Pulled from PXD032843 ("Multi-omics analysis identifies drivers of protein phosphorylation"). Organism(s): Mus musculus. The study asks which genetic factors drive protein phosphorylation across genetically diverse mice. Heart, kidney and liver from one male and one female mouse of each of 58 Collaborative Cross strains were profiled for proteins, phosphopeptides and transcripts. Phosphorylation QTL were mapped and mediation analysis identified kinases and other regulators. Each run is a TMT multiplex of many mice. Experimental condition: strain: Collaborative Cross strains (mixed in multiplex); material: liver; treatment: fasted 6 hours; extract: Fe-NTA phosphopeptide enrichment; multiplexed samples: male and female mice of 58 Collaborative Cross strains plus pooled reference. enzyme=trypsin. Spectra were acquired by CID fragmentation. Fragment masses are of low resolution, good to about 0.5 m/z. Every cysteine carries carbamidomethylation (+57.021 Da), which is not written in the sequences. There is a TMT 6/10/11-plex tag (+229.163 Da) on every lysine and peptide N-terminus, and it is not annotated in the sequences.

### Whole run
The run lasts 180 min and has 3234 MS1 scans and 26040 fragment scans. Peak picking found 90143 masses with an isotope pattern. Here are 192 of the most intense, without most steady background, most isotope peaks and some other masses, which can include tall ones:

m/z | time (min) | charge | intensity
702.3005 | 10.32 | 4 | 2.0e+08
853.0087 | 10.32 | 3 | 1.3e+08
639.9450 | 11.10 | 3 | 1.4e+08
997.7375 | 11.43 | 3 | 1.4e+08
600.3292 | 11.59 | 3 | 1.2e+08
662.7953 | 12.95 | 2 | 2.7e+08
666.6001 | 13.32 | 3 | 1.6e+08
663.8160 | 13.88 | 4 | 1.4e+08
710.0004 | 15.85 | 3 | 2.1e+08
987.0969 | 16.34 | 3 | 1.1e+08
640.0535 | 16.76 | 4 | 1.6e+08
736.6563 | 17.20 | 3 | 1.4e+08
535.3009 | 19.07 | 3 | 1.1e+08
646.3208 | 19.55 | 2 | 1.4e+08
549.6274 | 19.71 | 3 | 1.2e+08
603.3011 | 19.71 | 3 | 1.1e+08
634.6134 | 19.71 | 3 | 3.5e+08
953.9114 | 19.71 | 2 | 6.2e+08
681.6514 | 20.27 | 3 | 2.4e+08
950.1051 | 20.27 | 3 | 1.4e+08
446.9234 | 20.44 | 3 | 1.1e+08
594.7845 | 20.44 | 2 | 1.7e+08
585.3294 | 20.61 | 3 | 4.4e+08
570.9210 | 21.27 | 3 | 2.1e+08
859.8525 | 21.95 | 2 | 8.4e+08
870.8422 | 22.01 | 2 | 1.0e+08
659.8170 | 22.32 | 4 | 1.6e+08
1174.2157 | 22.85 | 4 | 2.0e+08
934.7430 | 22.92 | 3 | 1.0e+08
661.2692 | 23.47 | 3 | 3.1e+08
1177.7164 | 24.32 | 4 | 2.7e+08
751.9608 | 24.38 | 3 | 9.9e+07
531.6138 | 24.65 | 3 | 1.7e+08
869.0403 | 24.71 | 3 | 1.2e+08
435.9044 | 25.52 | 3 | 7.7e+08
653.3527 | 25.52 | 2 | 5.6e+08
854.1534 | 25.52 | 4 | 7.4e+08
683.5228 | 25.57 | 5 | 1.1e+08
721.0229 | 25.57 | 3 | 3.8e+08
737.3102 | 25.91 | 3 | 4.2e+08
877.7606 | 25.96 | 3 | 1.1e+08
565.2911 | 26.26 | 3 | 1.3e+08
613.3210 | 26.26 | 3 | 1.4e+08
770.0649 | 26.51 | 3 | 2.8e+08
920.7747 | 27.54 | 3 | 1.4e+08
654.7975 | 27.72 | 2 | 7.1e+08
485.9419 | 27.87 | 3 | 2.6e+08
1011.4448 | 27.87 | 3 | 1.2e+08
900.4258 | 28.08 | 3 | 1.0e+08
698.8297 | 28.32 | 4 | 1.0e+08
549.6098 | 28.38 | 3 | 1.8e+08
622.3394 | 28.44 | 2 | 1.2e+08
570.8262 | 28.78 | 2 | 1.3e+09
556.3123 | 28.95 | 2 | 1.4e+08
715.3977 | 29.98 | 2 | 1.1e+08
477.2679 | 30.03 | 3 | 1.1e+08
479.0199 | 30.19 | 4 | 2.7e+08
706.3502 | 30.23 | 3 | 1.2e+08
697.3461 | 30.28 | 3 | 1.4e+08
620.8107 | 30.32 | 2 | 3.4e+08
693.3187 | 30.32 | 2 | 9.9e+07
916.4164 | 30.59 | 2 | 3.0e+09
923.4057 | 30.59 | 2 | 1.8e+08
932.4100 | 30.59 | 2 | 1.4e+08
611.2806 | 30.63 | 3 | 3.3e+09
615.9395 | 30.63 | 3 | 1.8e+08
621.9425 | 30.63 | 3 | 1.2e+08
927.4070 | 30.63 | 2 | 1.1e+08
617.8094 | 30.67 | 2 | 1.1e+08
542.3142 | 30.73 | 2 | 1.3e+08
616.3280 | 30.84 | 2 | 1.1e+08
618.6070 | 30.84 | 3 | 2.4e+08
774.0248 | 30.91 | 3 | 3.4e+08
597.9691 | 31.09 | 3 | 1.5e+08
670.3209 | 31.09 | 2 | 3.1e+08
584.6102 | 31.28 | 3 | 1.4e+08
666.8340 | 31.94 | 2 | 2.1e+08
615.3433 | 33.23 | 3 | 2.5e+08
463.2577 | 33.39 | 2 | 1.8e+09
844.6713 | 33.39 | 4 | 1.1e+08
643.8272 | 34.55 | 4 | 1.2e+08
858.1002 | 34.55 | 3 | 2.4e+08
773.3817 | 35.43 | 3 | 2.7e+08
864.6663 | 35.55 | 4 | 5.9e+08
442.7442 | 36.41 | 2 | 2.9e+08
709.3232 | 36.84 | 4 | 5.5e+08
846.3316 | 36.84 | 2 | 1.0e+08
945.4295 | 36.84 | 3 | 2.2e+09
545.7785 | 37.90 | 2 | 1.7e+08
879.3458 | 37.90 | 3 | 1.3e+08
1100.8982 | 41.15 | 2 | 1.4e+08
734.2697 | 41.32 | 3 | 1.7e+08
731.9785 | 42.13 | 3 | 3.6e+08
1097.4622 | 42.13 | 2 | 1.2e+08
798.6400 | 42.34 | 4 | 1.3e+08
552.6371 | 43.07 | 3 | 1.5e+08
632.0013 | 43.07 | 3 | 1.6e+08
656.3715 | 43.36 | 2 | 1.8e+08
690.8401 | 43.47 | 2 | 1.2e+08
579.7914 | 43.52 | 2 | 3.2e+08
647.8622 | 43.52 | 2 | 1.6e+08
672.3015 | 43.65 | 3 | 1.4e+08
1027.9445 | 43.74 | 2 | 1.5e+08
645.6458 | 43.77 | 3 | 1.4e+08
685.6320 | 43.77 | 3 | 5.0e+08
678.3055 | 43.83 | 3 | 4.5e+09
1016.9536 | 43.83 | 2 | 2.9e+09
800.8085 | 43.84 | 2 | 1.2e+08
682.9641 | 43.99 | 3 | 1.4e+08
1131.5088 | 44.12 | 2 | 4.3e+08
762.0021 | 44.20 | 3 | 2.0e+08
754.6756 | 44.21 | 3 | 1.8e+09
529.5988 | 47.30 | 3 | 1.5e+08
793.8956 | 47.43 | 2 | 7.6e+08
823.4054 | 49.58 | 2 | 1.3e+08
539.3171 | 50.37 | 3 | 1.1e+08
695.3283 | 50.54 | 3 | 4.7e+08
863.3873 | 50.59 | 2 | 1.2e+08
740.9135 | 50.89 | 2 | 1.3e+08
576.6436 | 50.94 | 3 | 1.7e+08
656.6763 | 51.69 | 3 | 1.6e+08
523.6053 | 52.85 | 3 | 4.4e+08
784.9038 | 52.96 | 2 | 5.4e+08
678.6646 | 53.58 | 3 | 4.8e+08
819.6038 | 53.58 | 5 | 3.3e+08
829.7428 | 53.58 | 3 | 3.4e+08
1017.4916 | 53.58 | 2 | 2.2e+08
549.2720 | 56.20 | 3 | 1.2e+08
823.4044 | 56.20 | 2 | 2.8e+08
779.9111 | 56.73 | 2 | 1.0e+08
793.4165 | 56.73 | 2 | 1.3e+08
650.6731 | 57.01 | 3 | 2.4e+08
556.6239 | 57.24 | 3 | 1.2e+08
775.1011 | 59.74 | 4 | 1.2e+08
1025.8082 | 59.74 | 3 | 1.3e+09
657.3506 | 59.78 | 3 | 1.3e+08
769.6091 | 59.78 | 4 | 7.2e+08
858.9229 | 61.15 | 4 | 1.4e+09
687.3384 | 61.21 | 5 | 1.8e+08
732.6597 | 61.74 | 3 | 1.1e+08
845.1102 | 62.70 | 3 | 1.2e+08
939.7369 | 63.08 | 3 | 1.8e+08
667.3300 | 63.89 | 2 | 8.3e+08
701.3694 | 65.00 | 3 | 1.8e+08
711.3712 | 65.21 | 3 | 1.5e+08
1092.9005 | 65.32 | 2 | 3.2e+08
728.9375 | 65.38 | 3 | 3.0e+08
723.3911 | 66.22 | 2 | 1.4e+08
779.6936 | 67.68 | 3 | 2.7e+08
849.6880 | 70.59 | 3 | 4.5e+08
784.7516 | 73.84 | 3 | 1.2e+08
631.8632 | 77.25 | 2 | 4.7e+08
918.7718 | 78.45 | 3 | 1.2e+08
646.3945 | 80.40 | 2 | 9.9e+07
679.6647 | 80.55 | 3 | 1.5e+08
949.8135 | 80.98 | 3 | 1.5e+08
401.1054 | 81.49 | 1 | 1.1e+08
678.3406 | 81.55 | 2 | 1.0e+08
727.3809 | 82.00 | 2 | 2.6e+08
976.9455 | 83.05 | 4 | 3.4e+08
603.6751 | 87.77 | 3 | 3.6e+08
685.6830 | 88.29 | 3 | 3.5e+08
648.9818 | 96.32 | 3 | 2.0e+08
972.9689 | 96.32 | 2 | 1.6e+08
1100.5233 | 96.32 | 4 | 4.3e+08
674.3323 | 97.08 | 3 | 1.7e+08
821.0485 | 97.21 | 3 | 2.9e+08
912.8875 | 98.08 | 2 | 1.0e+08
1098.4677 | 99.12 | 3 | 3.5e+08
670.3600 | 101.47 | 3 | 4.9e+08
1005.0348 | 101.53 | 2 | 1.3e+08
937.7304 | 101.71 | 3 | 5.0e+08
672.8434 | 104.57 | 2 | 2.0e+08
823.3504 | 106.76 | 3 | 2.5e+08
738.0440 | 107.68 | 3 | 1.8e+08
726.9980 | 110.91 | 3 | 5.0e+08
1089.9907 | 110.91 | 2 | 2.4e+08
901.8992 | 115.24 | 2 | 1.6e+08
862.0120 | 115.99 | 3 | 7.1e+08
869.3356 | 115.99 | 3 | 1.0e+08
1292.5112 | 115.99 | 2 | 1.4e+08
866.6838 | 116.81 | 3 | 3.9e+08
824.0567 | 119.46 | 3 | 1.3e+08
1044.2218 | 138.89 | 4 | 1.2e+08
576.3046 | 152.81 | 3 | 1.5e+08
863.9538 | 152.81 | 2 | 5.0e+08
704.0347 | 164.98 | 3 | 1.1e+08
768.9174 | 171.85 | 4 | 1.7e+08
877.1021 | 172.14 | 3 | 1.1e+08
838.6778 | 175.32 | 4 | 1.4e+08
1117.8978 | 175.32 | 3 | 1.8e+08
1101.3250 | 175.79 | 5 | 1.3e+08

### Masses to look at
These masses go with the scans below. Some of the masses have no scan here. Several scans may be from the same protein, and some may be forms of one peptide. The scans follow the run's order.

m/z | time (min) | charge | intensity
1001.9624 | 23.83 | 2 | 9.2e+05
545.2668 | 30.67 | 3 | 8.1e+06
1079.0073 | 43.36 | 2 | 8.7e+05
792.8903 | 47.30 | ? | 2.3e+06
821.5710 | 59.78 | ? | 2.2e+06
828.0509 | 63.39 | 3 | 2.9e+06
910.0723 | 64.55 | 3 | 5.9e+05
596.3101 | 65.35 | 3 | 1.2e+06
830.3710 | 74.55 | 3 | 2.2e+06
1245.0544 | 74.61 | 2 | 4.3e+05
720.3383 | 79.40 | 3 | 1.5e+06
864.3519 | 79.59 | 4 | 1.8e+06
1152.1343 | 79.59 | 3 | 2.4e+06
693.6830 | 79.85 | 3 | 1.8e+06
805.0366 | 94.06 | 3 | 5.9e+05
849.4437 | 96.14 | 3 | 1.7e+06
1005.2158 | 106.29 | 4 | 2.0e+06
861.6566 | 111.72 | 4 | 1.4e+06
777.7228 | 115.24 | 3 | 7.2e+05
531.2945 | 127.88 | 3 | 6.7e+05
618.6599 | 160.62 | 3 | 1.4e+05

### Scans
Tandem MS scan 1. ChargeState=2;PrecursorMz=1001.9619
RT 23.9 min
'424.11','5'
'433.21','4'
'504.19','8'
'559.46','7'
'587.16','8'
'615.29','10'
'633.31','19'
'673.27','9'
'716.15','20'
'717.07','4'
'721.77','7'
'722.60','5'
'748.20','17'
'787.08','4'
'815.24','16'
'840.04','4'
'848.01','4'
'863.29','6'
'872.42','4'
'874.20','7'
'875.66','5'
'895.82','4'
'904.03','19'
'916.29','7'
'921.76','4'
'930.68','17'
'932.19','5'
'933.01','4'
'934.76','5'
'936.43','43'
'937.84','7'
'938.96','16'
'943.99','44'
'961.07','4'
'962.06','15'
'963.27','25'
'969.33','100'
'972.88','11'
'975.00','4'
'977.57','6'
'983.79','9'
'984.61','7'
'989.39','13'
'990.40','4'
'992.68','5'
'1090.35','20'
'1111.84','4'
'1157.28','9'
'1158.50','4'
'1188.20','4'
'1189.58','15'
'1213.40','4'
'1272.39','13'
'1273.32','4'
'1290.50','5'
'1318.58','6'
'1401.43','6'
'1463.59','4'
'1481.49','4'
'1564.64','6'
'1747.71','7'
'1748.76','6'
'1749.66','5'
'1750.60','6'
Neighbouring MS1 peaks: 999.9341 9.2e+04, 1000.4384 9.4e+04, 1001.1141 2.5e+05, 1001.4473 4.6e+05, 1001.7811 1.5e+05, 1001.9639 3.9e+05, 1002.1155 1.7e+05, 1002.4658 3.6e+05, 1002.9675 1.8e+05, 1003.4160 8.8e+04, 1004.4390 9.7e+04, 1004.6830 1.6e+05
Possible identities:
* GHYEVTGS(ph)DDEAGK (95%)
Assigned peaks:
m/z 433.21: y2
m/z 504.19: y3
m/z 633.31: y4
m/z 748.20: y5
m/z 863.29: y6
m/z 424.11: b2
m/z 587.16: b3
m/z 716.15: b4
m/z 815.24: b5
m/z 916.29: b6
m/z 615.29: y4-H2O
m/z 932.19: y7-H3PO4
m/z 989.39: y8-H3PO4
m/z 1090.35: y9-H3PO4
m/z 1189.58: y10-H3PO4
m/z 1318.58: y11-H3PO4
m/z 1157.28: b9-H3PO4
m/z 1272.39: b10-H3PO4
m/z 1401.43: b11-H3PO4
m/z 717.07: b4 M+1
m/z 933.01: y7-H3PO4 M+1
m/z 990.40: y8-H3PO4 M+1
m/z 1273.32: b10-H3PO4 M+1

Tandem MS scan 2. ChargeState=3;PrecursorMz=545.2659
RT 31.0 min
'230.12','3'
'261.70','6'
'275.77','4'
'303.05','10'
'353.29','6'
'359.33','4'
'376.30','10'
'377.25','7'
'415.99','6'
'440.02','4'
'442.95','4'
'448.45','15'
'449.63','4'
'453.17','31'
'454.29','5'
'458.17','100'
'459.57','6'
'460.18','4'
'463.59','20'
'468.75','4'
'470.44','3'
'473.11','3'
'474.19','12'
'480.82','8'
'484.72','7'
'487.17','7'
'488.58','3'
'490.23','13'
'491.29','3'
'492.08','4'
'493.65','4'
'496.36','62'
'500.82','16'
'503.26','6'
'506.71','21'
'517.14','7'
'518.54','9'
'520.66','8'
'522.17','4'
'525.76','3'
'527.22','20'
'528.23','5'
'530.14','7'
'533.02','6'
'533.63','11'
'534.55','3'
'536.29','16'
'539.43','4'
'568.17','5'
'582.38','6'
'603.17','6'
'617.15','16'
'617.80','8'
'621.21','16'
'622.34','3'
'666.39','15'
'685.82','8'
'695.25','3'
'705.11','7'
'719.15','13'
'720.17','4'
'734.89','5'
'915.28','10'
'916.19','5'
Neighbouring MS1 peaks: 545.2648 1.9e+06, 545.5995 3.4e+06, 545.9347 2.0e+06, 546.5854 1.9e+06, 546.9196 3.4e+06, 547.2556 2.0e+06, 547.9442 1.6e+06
Possible identities:
* GPS(ph)PAPLHQHHF (99%)
Assigned peaks:
m/z 303.05: y2
m/z 440.02: y3
m/z 568.17: y4
m/z 705.11: y5
m/z 915.28: y7
m/z 458.17: y7 2+
m/z 493.65: y8 2+
m/z 719.15: b5
m/z 533.63: b8 2+
m/z 666.39: b10 2+
m/z 734.89: b11 2+
m/z 490.23: b11 3+
m/z 453.17: b3-H3PO4
m/z 621.21: b5-H3PO4
m/z 685.82: b11-H3PO4 2+
m/z 454.29: b3-H3PO4 M+1
m/z 622.34: b5-H3PO4 M+1
m/z 720.17: b5 M+1
m/z 916.19: y7 M+1

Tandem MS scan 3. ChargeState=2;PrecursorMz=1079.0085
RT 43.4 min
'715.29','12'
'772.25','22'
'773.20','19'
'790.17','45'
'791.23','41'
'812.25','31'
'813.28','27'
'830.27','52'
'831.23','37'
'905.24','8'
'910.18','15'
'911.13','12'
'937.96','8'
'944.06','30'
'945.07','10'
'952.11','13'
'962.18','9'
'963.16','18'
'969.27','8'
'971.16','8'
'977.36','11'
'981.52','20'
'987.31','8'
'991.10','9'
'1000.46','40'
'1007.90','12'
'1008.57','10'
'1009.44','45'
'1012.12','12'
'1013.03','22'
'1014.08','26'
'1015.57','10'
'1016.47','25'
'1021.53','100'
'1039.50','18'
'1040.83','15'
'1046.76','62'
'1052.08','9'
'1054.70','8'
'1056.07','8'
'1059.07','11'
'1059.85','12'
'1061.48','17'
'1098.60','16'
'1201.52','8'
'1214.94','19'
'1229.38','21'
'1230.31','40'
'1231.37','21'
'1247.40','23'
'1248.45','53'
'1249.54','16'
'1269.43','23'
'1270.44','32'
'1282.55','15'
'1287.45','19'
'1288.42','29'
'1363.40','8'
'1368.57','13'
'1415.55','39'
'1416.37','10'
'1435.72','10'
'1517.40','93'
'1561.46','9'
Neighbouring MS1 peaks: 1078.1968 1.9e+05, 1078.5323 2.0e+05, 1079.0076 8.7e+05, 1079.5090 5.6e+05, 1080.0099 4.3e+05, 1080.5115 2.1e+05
Possible identities:
* LRSEDGVEGDLGETQS(ph)R (45%)
* LRSEDGVEGDLGET(ph)QSR (30%)
* LRS(ph)EDGVEGDLGETQSR (20%)
Assigned peaks for the leading candidate:
m/z 1270.44: y11
m/z 715.29: b4
m/z 1287.45: b10
m/z 772.25: y7-H3PO4
m/z 1098.60: b8-NH3
m/z 830.27: b5 or y15 2+

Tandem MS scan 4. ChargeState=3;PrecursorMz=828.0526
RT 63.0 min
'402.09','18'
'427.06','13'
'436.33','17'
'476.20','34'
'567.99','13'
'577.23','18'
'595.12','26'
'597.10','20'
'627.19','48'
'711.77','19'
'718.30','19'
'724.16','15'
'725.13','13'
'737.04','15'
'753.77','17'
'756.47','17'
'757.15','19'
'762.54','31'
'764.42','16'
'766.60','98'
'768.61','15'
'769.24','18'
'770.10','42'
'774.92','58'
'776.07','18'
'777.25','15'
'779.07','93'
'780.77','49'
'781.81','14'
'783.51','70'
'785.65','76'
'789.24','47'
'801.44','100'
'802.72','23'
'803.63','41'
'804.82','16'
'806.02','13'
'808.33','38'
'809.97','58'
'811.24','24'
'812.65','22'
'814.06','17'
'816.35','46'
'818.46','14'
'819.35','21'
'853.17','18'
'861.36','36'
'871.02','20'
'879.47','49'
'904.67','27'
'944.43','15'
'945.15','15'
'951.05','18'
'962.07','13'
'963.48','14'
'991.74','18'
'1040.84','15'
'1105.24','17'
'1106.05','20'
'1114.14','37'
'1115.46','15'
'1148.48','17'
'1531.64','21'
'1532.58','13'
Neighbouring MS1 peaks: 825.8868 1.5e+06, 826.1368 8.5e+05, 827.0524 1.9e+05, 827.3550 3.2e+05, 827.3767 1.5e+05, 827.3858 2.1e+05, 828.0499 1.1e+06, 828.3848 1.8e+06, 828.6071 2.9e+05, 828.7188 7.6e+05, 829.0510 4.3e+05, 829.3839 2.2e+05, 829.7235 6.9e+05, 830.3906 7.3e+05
Possible identities:
* GDRS(ph)PEPGQTWTHEVFSSR (98%)
Assigned peaks:
m/z 595.12: y5
m/z 724.16: y6
m/z 861.36: y7
m/z 1148.48: y9
m/z 718.30: y12 2+
m/z 1531.64: y13
m/z 766.60: y13 2+
m/z 879.47: y15 2+
m/z 1040.84: y17 2+
m/z 402.09: b2
m/z 811.24: b12 2+
m/z 770.10: b18 3+
m/z 577.23: y5-H2O
m/z 627.19: b4-H3PO4
m/z 711.77: b11-H3PO4 2+
m/z 762.54: b12-H3PO4 2+
m/z 476.20: b6 2+ or b7-H3PO4 2+
m/z 944.43: b14 2+ or y8-H2O
m/z 1532.58: y13 M+1

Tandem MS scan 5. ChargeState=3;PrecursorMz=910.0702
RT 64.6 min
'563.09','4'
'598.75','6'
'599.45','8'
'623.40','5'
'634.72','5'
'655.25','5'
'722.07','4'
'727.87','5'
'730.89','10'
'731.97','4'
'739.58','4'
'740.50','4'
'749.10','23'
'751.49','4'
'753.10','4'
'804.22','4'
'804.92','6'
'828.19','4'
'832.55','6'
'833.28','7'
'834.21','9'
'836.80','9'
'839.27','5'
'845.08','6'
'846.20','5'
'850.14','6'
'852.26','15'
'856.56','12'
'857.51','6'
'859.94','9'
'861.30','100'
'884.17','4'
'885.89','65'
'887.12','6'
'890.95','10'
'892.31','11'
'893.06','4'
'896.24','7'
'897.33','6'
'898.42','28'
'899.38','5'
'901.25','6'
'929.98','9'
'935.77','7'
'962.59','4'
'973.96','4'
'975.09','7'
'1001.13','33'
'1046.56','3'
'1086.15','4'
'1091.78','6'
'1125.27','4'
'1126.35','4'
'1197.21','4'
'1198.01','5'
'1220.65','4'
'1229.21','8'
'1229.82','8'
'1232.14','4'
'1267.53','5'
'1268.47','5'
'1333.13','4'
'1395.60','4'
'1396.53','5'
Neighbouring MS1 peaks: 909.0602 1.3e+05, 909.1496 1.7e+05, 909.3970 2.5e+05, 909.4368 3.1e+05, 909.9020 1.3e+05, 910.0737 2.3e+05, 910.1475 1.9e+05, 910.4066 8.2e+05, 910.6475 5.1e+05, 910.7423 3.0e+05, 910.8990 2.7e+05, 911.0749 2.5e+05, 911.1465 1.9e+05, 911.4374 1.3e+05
Possible identities:
* VGQGYVYEAAQTEQDEYDT(ph)PR (80%)
* VGQGYVYEAAQTEQDEY(ph)DTPR (10%)
* none of these (10%)
Assigned peaks for the leading candidate:
m/z 859.94: y6
m/z 975.09: y7
m/z 1232.14: y9
m/z 1333.13: y10
m/z 833.28: b6
m/z 1125.27: b8
m/z 1267.53: b10
m/z 1395.60: b11
m/z 749.10: b12 2+
m/z 753.10: y13-H3PO4 2+
m/z 730.89: y5 or y11 2+
m/z 1126.35: b8 M+1

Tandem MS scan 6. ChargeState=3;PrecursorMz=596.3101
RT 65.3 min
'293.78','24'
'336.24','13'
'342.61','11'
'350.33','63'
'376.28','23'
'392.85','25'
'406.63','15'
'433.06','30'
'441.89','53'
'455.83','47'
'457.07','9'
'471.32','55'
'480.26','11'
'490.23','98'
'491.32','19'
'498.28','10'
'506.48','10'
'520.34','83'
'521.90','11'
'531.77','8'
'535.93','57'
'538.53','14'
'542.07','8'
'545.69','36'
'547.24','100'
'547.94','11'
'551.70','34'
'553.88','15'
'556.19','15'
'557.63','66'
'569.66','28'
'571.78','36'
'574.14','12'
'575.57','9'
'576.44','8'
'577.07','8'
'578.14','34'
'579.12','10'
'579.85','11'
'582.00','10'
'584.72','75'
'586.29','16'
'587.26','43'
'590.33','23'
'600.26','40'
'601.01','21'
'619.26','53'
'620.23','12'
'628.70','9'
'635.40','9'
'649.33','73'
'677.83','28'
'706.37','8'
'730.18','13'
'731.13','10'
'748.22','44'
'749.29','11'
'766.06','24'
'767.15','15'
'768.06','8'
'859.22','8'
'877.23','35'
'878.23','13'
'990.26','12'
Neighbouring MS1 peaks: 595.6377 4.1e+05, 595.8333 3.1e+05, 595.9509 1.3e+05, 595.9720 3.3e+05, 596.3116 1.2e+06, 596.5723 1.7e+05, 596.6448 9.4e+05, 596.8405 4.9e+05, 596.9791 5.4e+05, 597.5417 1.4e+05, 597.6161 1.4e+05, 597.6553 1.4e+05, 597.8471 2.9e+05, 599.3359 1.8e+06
Possible identities:
* RMS(ph)LIEEEGGK (99%)
Assigned peaks:
m/z 376.28: y1
m/z 433.06: y2
m/z 490.23: y3
m/z 619.26: y4
m/z 748.22: y5
m/z 877.23: y6
m/z 990.26: y7
m/z 342.61: b3 2+
m/z 455.83: b5 2+
m/z 520.34: b6 2+
m/z 584.72: b7 2+
m/z 649.33: b8 2+
m/z 677.83: b9 2+
m/z 706.37: b10 2+
m/z 293.78: b3-H3PO4 2+
m/z 350.33: b4-H3PO4 2+
m/z 406.63: b5-H3PO4 2+
m/z 471.32: b6-H3PO4 2+
m/z 535.93: b7-H3PO4 2+
m/z 600.26: b8-H3PO4 2+
m/z 628.70: b9-H3PO4 2+
m/z 590.33: precursor-H2O 3+
m/z 491.32: y3 M+1
m/z 620.23: y4 M+1
m/z 749.29: y5 M+1
m/z 878.23: y6 M+1

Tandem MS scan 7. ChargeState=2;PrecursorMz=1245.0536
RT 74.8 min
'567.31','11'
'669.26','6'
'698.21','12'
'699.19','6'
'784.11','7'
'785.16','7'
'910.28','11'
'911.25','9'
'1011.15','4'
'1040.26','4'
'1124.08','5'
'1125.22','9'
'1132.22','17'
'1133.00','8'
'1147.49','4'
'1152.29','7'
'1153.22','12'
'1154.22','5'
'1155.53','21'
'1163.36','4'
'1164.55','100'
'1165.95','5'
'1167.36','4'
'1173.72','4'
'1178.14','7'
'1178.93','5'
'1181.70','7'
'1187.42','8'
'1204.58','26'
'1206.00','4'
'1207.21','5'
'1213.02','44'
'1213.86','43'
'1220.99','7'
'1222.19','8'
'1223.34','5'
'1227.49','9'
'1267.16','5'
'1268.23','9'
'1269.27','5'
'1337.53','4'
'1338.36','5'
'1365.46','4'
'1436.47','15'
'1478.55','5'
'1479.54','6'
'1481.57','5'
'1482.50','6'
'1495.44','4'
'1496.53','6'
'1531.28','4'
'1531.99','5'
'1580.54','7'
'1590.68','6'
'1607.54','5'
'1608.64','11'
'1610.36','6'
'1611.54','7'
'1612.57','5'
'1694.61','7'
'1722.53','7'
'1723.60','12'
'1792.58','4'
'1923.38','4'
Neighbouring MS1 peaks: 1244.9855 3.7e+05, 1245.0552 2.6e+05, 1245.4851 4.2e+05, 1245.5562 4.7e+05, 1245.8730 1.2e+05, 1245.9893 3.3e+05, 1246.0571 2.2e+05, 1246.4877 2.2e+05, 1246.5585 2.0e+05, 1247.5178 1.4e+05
Possible identities:
* S(ph)LAADDEGGPDLEPDYSTATR (90%)
Assigned peaks:
m/z 698.21: y6
m/z 910.28: y8
m/z 1152.29: y10
m/z 1478.55: y14
m/z 1607.54: y15
m/z 1722.53: y16
m/z 1011.15: b7
m/z 1125.22: b9
m/z 1222.19: b10
m/z 1337.53: b11
m/z 669.26: b5-H3PO4
m/z 784.11: b6-H3PO4
m/z 1481.57: b13-H3PO4
m/z 1040.26: a8
m/z 699.19: y6 M+1
m/z 1223.34: b10 M+1

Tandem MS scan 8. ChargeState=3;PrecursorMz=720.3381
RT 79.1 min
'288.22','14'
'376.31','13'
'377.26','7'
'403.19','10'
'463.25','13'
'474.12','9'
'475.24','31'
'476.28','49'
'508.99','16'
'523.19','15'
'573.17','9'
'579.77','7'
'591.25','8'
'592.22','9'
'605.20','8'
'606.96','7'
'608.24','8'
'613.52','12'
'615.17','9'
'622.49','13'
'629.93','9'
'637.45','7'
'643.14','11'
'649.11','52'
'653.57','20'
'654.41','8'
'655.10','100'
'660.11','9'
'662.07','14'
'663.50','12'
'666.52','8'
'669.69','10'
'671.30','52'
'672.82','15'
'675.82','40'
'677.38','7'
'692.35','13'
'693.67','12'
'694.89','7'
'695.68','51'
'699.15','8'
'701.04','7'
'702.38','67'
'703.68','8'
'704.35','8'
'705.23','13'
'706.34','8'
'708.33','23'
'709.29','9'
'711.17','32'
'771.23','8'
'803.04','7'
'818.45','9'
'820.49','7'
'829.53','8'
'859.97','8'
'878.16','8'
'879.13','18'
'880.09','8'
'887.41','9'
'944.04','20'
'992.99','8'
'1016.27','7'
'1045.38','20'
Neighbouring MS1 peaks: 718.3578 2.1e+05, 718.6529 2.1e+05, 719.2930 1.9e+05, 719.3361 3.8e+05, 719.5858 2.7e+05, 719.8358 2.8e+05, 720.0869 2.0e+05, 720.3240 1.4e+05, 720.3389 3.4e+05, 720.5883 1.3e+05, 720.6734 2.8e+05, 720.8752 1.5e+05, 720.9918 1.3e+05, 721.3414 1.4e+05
Possible identities:
* LPSGS(ph)GPAS(ph)PTTGSAVDIR (50%)
* LPS(ph)GSGPAS(ph)PTTGSAVDIR (40%)
Assigned peaks for the leading candidate:
m/z 288.22: y2
m/z 403.19: y3
m/z 573.17: y5
m/z 818.45: y8
m/z 508.99: y10 2+
m/z 592.22: y11 2+
m/z 705.23: y14 2+
m/z 671.30: b11 2+
m/z 829.53: b15 2+
m/z 879.13: b16 2+
m/z 992.99: b18 2+
m/z 523.19: b9-H3PO4 2+
m/z 622.49: b11-H3PO4 2+
m/z 672.82: b12-H3PO4 2+
m/z 820.49: b15-H2O 2+
m/z 944.04: b18-H3PO4 2+
m/z 887.41: b7-H2O or b17-H3PO4 2+

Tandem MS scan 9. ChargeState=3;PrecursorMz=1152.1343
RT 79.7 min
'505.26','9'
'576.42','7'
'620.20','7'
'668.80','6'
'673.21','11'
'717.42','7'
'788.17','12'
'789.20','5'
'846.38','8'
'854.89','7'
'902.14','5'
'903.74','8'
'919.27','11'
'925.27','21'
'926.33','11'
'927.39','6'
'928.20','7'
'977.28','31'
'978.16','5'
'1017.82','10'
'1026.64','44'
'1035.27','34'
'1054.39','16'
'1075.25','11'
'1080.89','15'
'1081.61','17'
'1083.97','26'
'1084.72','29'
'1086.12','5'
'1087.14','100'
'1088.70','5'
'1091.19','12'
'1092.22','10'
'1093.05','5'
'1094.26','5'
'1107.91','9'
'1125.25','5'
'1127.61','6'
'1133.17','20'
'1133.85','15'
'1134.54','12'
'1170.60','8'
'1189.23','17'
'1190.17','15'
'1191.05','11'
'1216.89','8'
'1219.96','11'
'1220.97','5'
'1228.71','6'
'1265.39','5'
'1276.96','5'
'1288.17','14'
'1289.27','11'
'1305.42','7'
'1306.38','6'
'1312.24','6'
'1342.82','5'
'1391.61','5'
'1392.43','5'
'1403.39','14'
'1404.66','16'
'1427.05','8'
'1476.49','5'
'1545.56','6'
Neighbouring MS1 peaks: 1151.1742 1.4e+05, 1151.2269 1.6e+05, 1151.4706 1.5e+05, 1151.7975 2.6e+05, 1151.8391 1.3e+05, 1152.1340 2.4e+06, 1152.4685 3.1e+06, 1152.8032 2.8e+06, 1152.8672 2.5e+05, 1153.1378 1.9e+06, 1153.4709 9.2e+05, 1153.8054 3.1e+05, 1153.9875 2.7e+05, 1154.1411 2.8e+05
Possible identities:
* SQLDDHPES(ph)DEENFVDVGDDS(ph)DDEK (99%)
Assigned peaks:
m/z 505.26: y2
m/z 620.20: y3
m/z 902.14: y5
m/z 1189.23: y8
m/z 1403.39: y10
m/z 1265.39: y19 2+
m/z 1391.61: y21 2+
m/z 673.21: b4
m/z 788.17: b5
m/z 925.27: b6
m/z 846.38: b12 2+
m/z 903.74: b13 2+
m/z 1026.64: b15 2+
m/z 1083.97: b16 2+
m/z 1133.17: b17 2+
m/z 1219.96: b19 2+
m/z 1276.96: b20 2+
m/z 919.27: y6-H3PO4
m/z 1305.42: y10-H3PO4
m/z 1342.82: y21-H3PO4 2+
m/z 1035.27: b16-H3PO4 2+
m/z 1170.60: b19-H3PO4 2+
m/z 977.28: b15-H3PO4 2+ or b14 2+
m/z 1017.82: b15-NH3 2+ or b15-H2O 2+
m/z 1075.25: b16-NH3 2+ or b16-H2O 2+
m/z 789.20: b5 M+1
m/z 926.33: b6 M+1
m/z 1190.17: y8 M+1
m/z 1306.38: y10-H3PO4 M+1

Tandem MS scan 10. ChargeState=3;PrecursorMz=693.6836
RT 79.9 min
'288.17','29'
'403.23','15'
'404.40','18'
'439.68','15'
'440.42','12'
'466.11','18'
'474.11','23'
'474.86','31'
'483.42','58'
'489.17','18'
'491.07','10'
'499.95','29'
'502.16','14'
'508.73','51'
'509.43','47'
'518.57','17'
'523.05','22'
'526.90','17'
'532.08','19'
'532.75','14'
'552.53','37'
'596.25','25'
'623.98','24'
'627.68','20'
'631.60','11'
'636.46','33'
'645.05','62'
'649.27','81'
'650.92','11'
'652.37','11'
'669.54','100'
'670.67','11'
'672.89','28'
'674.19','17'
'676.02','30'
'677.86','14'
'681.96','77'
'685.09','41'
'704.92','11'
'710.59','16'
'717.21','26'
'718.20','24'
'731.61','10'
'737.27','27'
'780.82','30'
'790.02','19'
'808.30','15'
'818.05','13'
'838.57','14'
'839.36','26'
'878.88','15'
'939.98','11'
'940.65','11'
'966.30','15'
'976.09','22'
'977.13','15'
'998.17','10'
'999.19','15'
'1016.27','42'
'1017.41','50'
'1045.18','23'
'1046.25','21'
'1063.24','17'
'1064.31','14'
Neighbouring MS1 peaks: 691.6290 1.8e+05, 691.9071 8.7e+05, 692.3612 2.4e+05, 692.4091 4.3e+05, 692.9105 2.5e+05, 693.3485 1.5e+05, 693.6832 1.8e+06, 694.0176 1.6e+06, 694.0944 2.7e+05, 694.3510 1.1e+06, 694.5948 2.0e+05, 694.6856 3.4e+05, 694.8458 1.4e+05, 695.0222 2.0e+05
Possible identities:
* LPSGS(ph)GPASPTTGSAVDIR (60%)
* LPS(ph)GSGPASPTTGSAVDIR (40%)
Assigned peaks for the leading candidate:
m/z 288.17: y2
m/z 403.23: y3
m/z 502.16: y4
m/z 717.21: y7
m/z 1016.27: y10
m/z 508.73: y10 2+
m/z 552.53: y11 2+
m/z 636.46: y13 2+
m/z 808.30: b6
m/z 1063.24: b9
m/z 681.96: b12 2+
m/z 483.42: b9-H3PO4 2+
m/z 704.92: b14-H3PO4 2+
m/z 532.08: b9 2+ or b10-H3PO4 2+
m/z 1064.31: b9 M+1

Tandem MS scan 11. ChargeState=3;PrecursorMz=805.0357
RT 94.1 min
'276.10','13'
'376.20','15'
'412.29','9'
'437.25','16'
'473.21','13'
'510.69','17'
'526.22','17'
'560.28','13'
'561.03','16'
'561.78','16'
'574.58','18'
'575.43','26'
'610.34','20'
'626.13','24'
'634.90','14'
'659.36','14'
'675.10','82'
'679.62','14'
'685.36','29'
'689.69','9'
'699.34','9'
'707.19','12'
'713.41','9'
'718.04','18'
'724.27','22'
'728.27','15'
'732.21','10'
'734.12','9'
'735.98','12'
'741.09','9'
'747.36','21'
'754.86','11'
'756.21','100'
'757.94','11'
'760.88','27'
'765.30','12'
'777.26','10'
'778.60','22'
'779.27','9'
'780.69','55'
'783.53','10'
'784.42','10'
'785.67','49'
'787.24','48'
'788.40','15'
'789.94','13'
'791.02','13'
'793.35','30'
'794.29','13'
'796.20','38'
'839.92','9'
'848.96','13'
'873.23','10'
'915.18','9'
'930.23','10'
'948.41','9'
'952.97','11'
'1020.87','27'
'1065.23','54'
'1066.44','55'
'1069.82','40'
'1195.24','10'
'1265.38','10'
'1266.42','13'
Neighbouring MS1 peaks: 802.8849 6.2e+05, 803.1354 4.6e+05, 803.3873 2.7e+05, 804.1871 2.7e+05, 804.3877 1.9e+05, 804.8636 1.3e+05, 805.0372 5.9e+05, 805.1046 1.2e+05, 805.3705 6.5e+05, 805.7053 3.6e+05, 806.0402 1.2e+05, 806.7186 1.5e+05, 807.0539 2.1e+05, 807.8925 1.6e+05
Possible identities:
* S(ph)LPEHFQAEPYGLEDDTR (99%)
Assigned peaks:
m/z 510.69: b2
m/z 675.10: b9 2+
m/z 1069.82: b16 2+
m/z 526.22: b7-H3PO4 2+
m/z 561.78: b8-H3PO4 2+
m/z 626.13: b9-H3PO4 2+
m/z 756.21: b11-H3PO4 2+
m/z 796.20: b11-H2O 2+
m/z 1020.87: b6 or b16-H3PO4 2+

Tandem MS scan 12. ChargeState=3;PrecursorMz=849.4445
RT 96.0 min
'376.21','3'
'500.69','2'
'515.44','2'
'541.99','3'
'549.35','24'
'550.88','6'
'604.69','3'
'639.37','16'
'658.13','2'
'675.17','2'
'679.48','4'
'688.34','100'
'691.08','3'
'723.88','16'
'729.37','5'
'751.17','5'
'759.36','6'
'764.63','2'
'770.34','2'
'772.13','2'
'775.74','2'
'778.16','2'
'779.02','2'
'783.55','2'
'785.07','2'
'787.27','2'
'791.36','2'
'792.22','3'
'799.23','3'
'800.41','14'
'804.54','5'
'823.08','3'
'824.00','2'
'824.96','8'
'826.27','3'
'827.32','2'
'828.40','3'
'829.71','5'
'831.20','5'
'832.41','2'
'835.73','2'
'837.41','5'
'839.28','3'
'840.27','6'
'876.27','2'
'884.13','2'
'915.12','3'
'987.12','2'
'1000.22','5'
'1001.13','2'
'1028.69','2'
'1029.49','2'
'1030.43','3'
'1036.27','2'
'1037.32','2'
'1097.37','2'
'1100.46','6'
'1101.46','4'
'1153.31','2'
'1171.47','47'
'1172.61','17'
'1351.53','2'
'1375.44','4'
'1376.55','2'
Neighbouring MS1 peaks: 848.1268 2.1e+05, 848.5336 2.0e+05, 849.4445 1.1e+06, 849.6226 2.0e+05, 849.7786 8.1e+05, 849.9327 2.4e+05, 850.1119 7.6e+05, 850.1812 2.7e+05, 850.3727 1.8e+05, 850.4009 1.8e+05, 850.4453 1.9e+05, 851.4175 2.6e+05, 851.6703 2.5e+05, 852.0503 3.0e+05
Possible identities:
* LTTLANGEAAPT(ph)PPPDSEVK (99%)
Assigned peaks:
m/z 376.21: y1
m/z 1097.37: y8
m/z 549.35: y8 2+
m/z 1375.44: y10
m/z 688.34: y10 2+
m/z 723.88: y11 2+
m/z 759.36: y12 2+
m/z 729.37: b5
m/z 1029.49: b8
m/z 1100.46: b9
m/z 1171.47: b10
m/z 639.37: y10-H3PO4 2+
m/z 826.27: b6-NH3
m/z 1351.53: b12-H3PO4
m/z 1101.46: b9 M+1
m/z 1172.61: b10 M+1
m/z 1376.55: y10 M+1

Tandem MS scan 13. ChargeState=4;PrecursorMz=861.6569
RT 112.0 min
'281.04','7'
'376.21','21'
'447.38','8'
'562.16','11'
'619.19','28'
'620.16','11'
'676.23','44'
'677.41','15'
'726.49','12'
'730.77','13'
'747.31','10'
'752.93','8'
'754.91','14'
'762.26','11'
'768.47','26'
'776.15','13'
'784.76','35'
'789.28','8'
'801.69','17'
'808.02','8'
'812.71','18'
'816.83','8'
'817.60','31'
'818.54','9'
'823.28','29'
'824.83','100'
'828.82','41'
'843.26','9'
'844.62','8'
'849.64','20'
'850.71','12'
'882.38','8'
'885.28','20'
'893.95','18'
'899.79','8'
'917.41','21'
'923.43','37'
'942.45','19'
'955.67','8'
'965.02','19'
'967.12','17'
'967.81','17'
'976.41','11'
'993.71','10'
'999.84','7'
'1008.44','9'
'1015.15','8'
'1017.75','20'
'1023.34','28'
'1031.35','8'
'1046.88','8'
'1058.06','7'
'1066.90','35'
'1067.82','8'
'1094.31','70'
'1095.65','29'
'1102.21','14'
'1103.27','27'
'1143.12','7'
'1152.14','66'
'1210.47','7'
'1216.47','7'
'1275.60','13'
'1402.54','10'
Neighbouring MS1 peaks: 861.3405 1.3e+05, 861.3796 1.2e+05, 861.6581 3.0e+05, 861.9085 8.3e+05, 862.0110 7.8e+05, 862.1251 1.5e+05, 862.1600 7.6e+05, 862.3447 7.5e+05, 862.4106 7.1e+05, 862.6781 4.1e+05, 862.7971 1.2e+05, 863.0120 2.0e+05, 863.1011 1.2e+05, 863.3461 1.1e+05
Possible identities:
* SNS(ph)FSDEREFSAPSTPTGTLEFAGGDAK (25%)
* SNSFS(ph)DEREFSAPSTPTGTLEFAGGDAK (20%)
* S(ph)NSFSDEREFSAPSTPTGTLEFAGGDAK (20%)
* SNSFSDEREFS(ph)APSTPTGTLEFAGGDAK (15%)
* none of these (20%)
Assigned peaks for the leading candidate:
m/z 376.21: y1
m/z 447.38: y2
m/z 562.16: y3
m/z 619.19: y4
m/z 676.23: y5
m/z 747.31: y6
m/z 1023.34: y8
m/z 754.91: b10 2+
m/z 882.38: b13 2+
m/z 976.41: b15 2+
m/z 1275.60: b21 2+
m/z 784.76: b12-H3PO4 2+
m/z 1066.90: b17-NH3 2+ or b17-H2O 2+
m/z 620.16: y4 M+1
m/z 677.41: y5 M+1

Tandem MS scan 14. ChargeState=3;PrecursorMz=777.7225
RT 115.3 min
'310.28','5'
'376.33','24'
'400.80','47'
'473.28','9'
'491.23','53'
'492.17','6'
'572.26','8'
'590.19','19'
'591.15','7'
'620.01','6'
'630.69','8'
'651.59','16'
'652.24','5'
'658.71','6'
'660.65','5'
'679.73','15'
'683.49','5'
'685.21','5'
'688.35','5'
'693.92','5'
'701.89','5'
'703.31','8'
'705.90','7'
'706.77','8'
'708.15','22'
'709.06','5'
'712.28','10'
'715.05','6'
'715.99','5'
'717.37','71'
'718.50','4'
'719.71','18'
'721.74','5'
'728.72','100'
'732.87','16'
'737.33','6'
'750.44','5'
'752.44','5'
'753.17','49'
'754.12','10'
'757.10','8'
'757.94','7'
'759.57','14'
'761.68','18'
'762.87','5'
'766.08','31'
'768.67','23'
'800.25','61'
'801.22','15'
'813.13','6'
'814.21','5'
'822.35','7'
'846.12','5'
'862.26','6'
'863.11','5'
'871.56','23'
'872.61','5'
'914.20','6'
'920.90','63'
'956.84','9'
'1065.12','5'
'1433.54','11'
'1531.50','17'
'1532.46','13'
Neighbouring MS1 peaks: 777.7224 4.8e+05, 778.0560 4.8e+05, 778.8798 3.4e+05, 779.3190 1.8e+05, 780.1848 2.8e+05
Possible identities:
* GT(ph)PSSGGFDDSTLPLVDK (40%)
* GTPS(ph)SGGFDDSTLPLVDK (20%)
* GTPSS(ph)GGFDDSTLPLVDK (20%)
* GTPSSGGFDDS(ph)TLPLVDK (5%)
* none of these (15%)
Assigned peaks for the leading candidate:
m/z 376.33: y1
m/z 491.23: y2
m/z 590.19: y3
m/z 703.31: y4
m/z 800.25: y5
m/z 400.80: y5 2+
m/z 768.67: y12 2+
m/z 652.24: b4
m/z 1531.50: b13
m/z 871.56: b15 2+
m/z 920.90: b16 2+
m/z 473.28: y2-H2O
m/z 572.26: y3-H2O
m/z 660.65: b12-H3PO4 2+
m/z 1433.54: b13-H3PO4
m/z 717.37: b13-H3PO4 2+
m/z 822.35: b15-H3PO4 2+
m/z 862.26: b15-H2O 2+
m/z 766.08: b13 2+ or b14-H3PO4 2+
m/z 492.17: y2 M+1
m/z 591.15: y3 M+1
m/z 801.22: y5 M+1
m/z 1532.46: b13 M+1

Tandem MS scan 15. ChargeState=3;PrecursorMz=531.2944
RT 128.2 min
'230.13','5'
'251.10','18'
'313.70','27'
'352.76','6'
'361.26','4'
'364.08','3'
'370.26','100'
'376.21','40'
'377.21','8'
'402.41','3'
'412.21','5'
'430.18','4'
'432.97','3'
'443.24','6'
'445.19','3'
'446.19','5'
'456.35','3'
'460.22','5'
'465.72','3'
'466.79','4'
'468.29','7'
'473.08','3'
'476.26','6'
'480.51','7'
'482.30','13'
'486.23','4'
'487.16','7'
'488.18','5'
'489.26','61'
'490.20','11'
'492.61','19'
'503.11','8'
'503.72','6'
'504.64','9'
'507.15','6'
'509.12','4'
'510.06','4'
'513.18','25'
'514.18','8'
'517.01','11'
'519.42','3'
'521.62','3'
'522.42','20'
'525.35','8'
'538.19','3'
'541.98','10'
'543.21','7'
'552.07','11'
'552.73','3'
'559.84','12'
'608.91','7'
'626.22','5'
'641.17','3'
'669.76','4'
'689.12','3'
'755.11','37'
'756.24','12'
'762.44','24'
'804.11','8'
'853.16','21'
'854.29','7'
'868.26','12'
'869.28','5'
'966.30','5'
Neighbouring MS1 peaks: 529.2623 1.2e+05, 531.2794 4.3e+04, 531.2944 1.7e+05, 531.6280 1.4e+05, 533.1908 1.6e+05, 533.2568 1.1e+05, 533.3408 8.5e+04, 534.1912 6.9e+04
Possible identities:
* IS(ph)MPDLHLK (99%)
Assigned peaks:
m/z 376.21: y1
m/z 489.26: y2
m/z 626.22: y3
m/z 313.70: y3 2+
m/z 370.26: y4 2+
m/z 476.26: y6 2+
m/z 541.98: y7 2+
m/z 510.06: b2
m/z 641.17: b3
m/z 853.16: b5
m/z 966.30: b6
m/z 552.07: b7 2+
m/z 608.91: b8 2+
m/z 412.21: b2-H3PO4
m/z 868.26: b6-H3PO4
m/z 503.11: b7-H3PO4 2+
m/z 559.84: b8-H3PO4 2+
m/z 482.30: a2
m/z 377.21: y1 M+1
m/z 490.20: y2 M+1
m/z 854.29: b5 M+1
m/z 869.28: b6-H3PO4 M+1

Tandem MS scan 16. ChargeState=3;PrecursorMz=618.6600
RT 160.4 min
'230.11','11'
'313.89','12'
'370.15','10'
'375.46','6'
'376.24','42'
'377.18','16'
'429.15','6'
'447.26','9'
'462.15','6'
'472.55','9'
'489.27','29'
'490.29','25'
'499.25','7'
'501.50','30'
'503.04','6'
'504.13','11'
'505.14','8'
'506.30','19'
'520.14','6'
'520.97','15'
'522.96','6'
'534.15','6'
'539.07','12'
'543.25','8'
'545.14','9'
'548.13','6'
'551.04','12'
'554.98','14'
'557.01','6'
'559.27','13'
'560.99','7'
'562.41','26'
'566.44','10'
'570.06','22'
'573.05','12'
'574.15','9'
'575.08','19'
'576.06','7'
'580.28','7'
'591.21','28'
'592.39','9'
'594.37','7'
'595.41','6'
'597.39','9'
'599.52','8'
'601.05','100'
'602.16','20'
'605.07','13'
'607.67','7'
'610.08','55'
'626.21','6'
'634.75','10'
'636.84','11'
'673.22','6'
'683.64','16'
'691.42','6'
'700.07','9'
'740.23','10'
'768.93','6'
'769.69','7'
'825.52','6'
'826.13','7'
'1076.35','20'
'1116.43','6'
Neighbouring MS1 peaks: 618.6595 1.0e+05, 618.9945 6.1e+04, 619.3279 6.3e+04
Possible identities:
* IS(ph)MPDFDLHLK (99%)
Assigned peaks:
m/z 376.24: y1
m/z 489.27: y2
m/z 313.89: y3 2+
m/z 501.50: y6 2+
m/z 1116.43: y7
m/z 559.27: y7 2+
m/z 607.67: y8 2+
m/z 683.64: b9 2+
m/z 740.23: b10 2+
m/z 543.25: b3-H3PO4

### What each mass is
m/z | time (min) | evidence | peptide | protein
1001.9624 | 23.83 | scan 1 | GHYEVTGS(ph)DDEAGK | Ahnak
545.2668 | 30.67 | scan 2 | GPS(ph)PAPLHQHHF | Limd1
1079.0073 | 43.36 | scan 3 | LRSEDGVEGDLGETQS(ph)R (site uncertain) | Ahnak
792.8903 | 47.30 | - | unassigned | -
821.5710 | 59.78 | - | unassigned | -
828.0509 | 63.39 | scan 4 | GDRS(ph)PEPGQTWTHEVFSSR | Ahnak
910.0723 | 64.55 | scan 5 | VGQGYVYEAAQTEQDEYDT(ph)PR (site uncertain) | Bcar1
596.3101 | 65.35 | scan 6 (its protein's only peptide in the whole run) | RMS(ph)LIEEEGGK | Pygl (rests on one peptide)
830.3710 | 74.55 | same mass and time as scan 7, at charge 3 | S(ph)LAADDEGGPDLEPDYSTATR | Arvcf
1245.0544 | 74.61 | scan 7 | S(ph)LAADDEGGPDLEPDYSTATR | Arvcf
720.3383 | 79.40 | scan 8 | LPSGS(ph)GPAS(ph)PTTGSAVDIR (site uncertain) | Ahnak
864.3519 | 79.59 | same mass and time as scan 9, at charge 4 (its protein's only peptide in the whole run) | SQLDDHPES(ph)DEENFVDVGDDS(ph)DDEK | Cebpz (rests on one peptide)
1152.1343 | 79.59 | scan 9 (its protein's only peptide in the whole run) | SQLDDHPES(ph)DEENFVDVGDDS(ph)DDEK | Cebpz (rests on one peptide)
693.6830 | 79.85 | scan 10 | LPSGS(ph)GPASPTTGSAVDIR (site uncertain) | Ahnak
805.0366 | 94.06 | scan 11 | S(ph)LPEHFQAEPYGLEDDTR | Arvcf
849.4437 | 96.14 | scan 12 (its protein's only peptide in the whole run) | LTTLANGEAAPT(ph)PPPDSEVK | Ddx18 (rests on one peptide)
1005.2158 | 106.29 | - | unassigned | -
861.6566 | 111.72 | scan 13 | SNS(ph)FSDEREFSAPSTPTGTLEFAGGDAK (site uncertain) | Ahnak
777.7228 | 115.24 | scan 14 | GT(ph)PSSGGFDDSTLPLVDK (site uncertain) | Arvcf
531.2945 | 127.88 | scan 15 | IS(ph)MPDLHLK | Ahnak
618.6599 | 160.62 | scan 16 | IS(ph)MPDFDLHLK | Ahnak

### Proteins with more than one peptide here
- Scans 1, 3, 4, 8, 10, 13, 15 and 16: 7 peptides of AHNAK nucleoprotein (Ahnak, E9Q616). These scans cover residues 91-109, 134-150, 209-227, 1320-1328, 2437-2447, 5553-5580 and 5600-5613 of its 5656 residues.
- Scans 7, 11 and 14: 3 peptides of Splicing regulator ARVCF (Arvcf, P98203). These scans cover residues 251-289 and 861-878 of its 962 residues.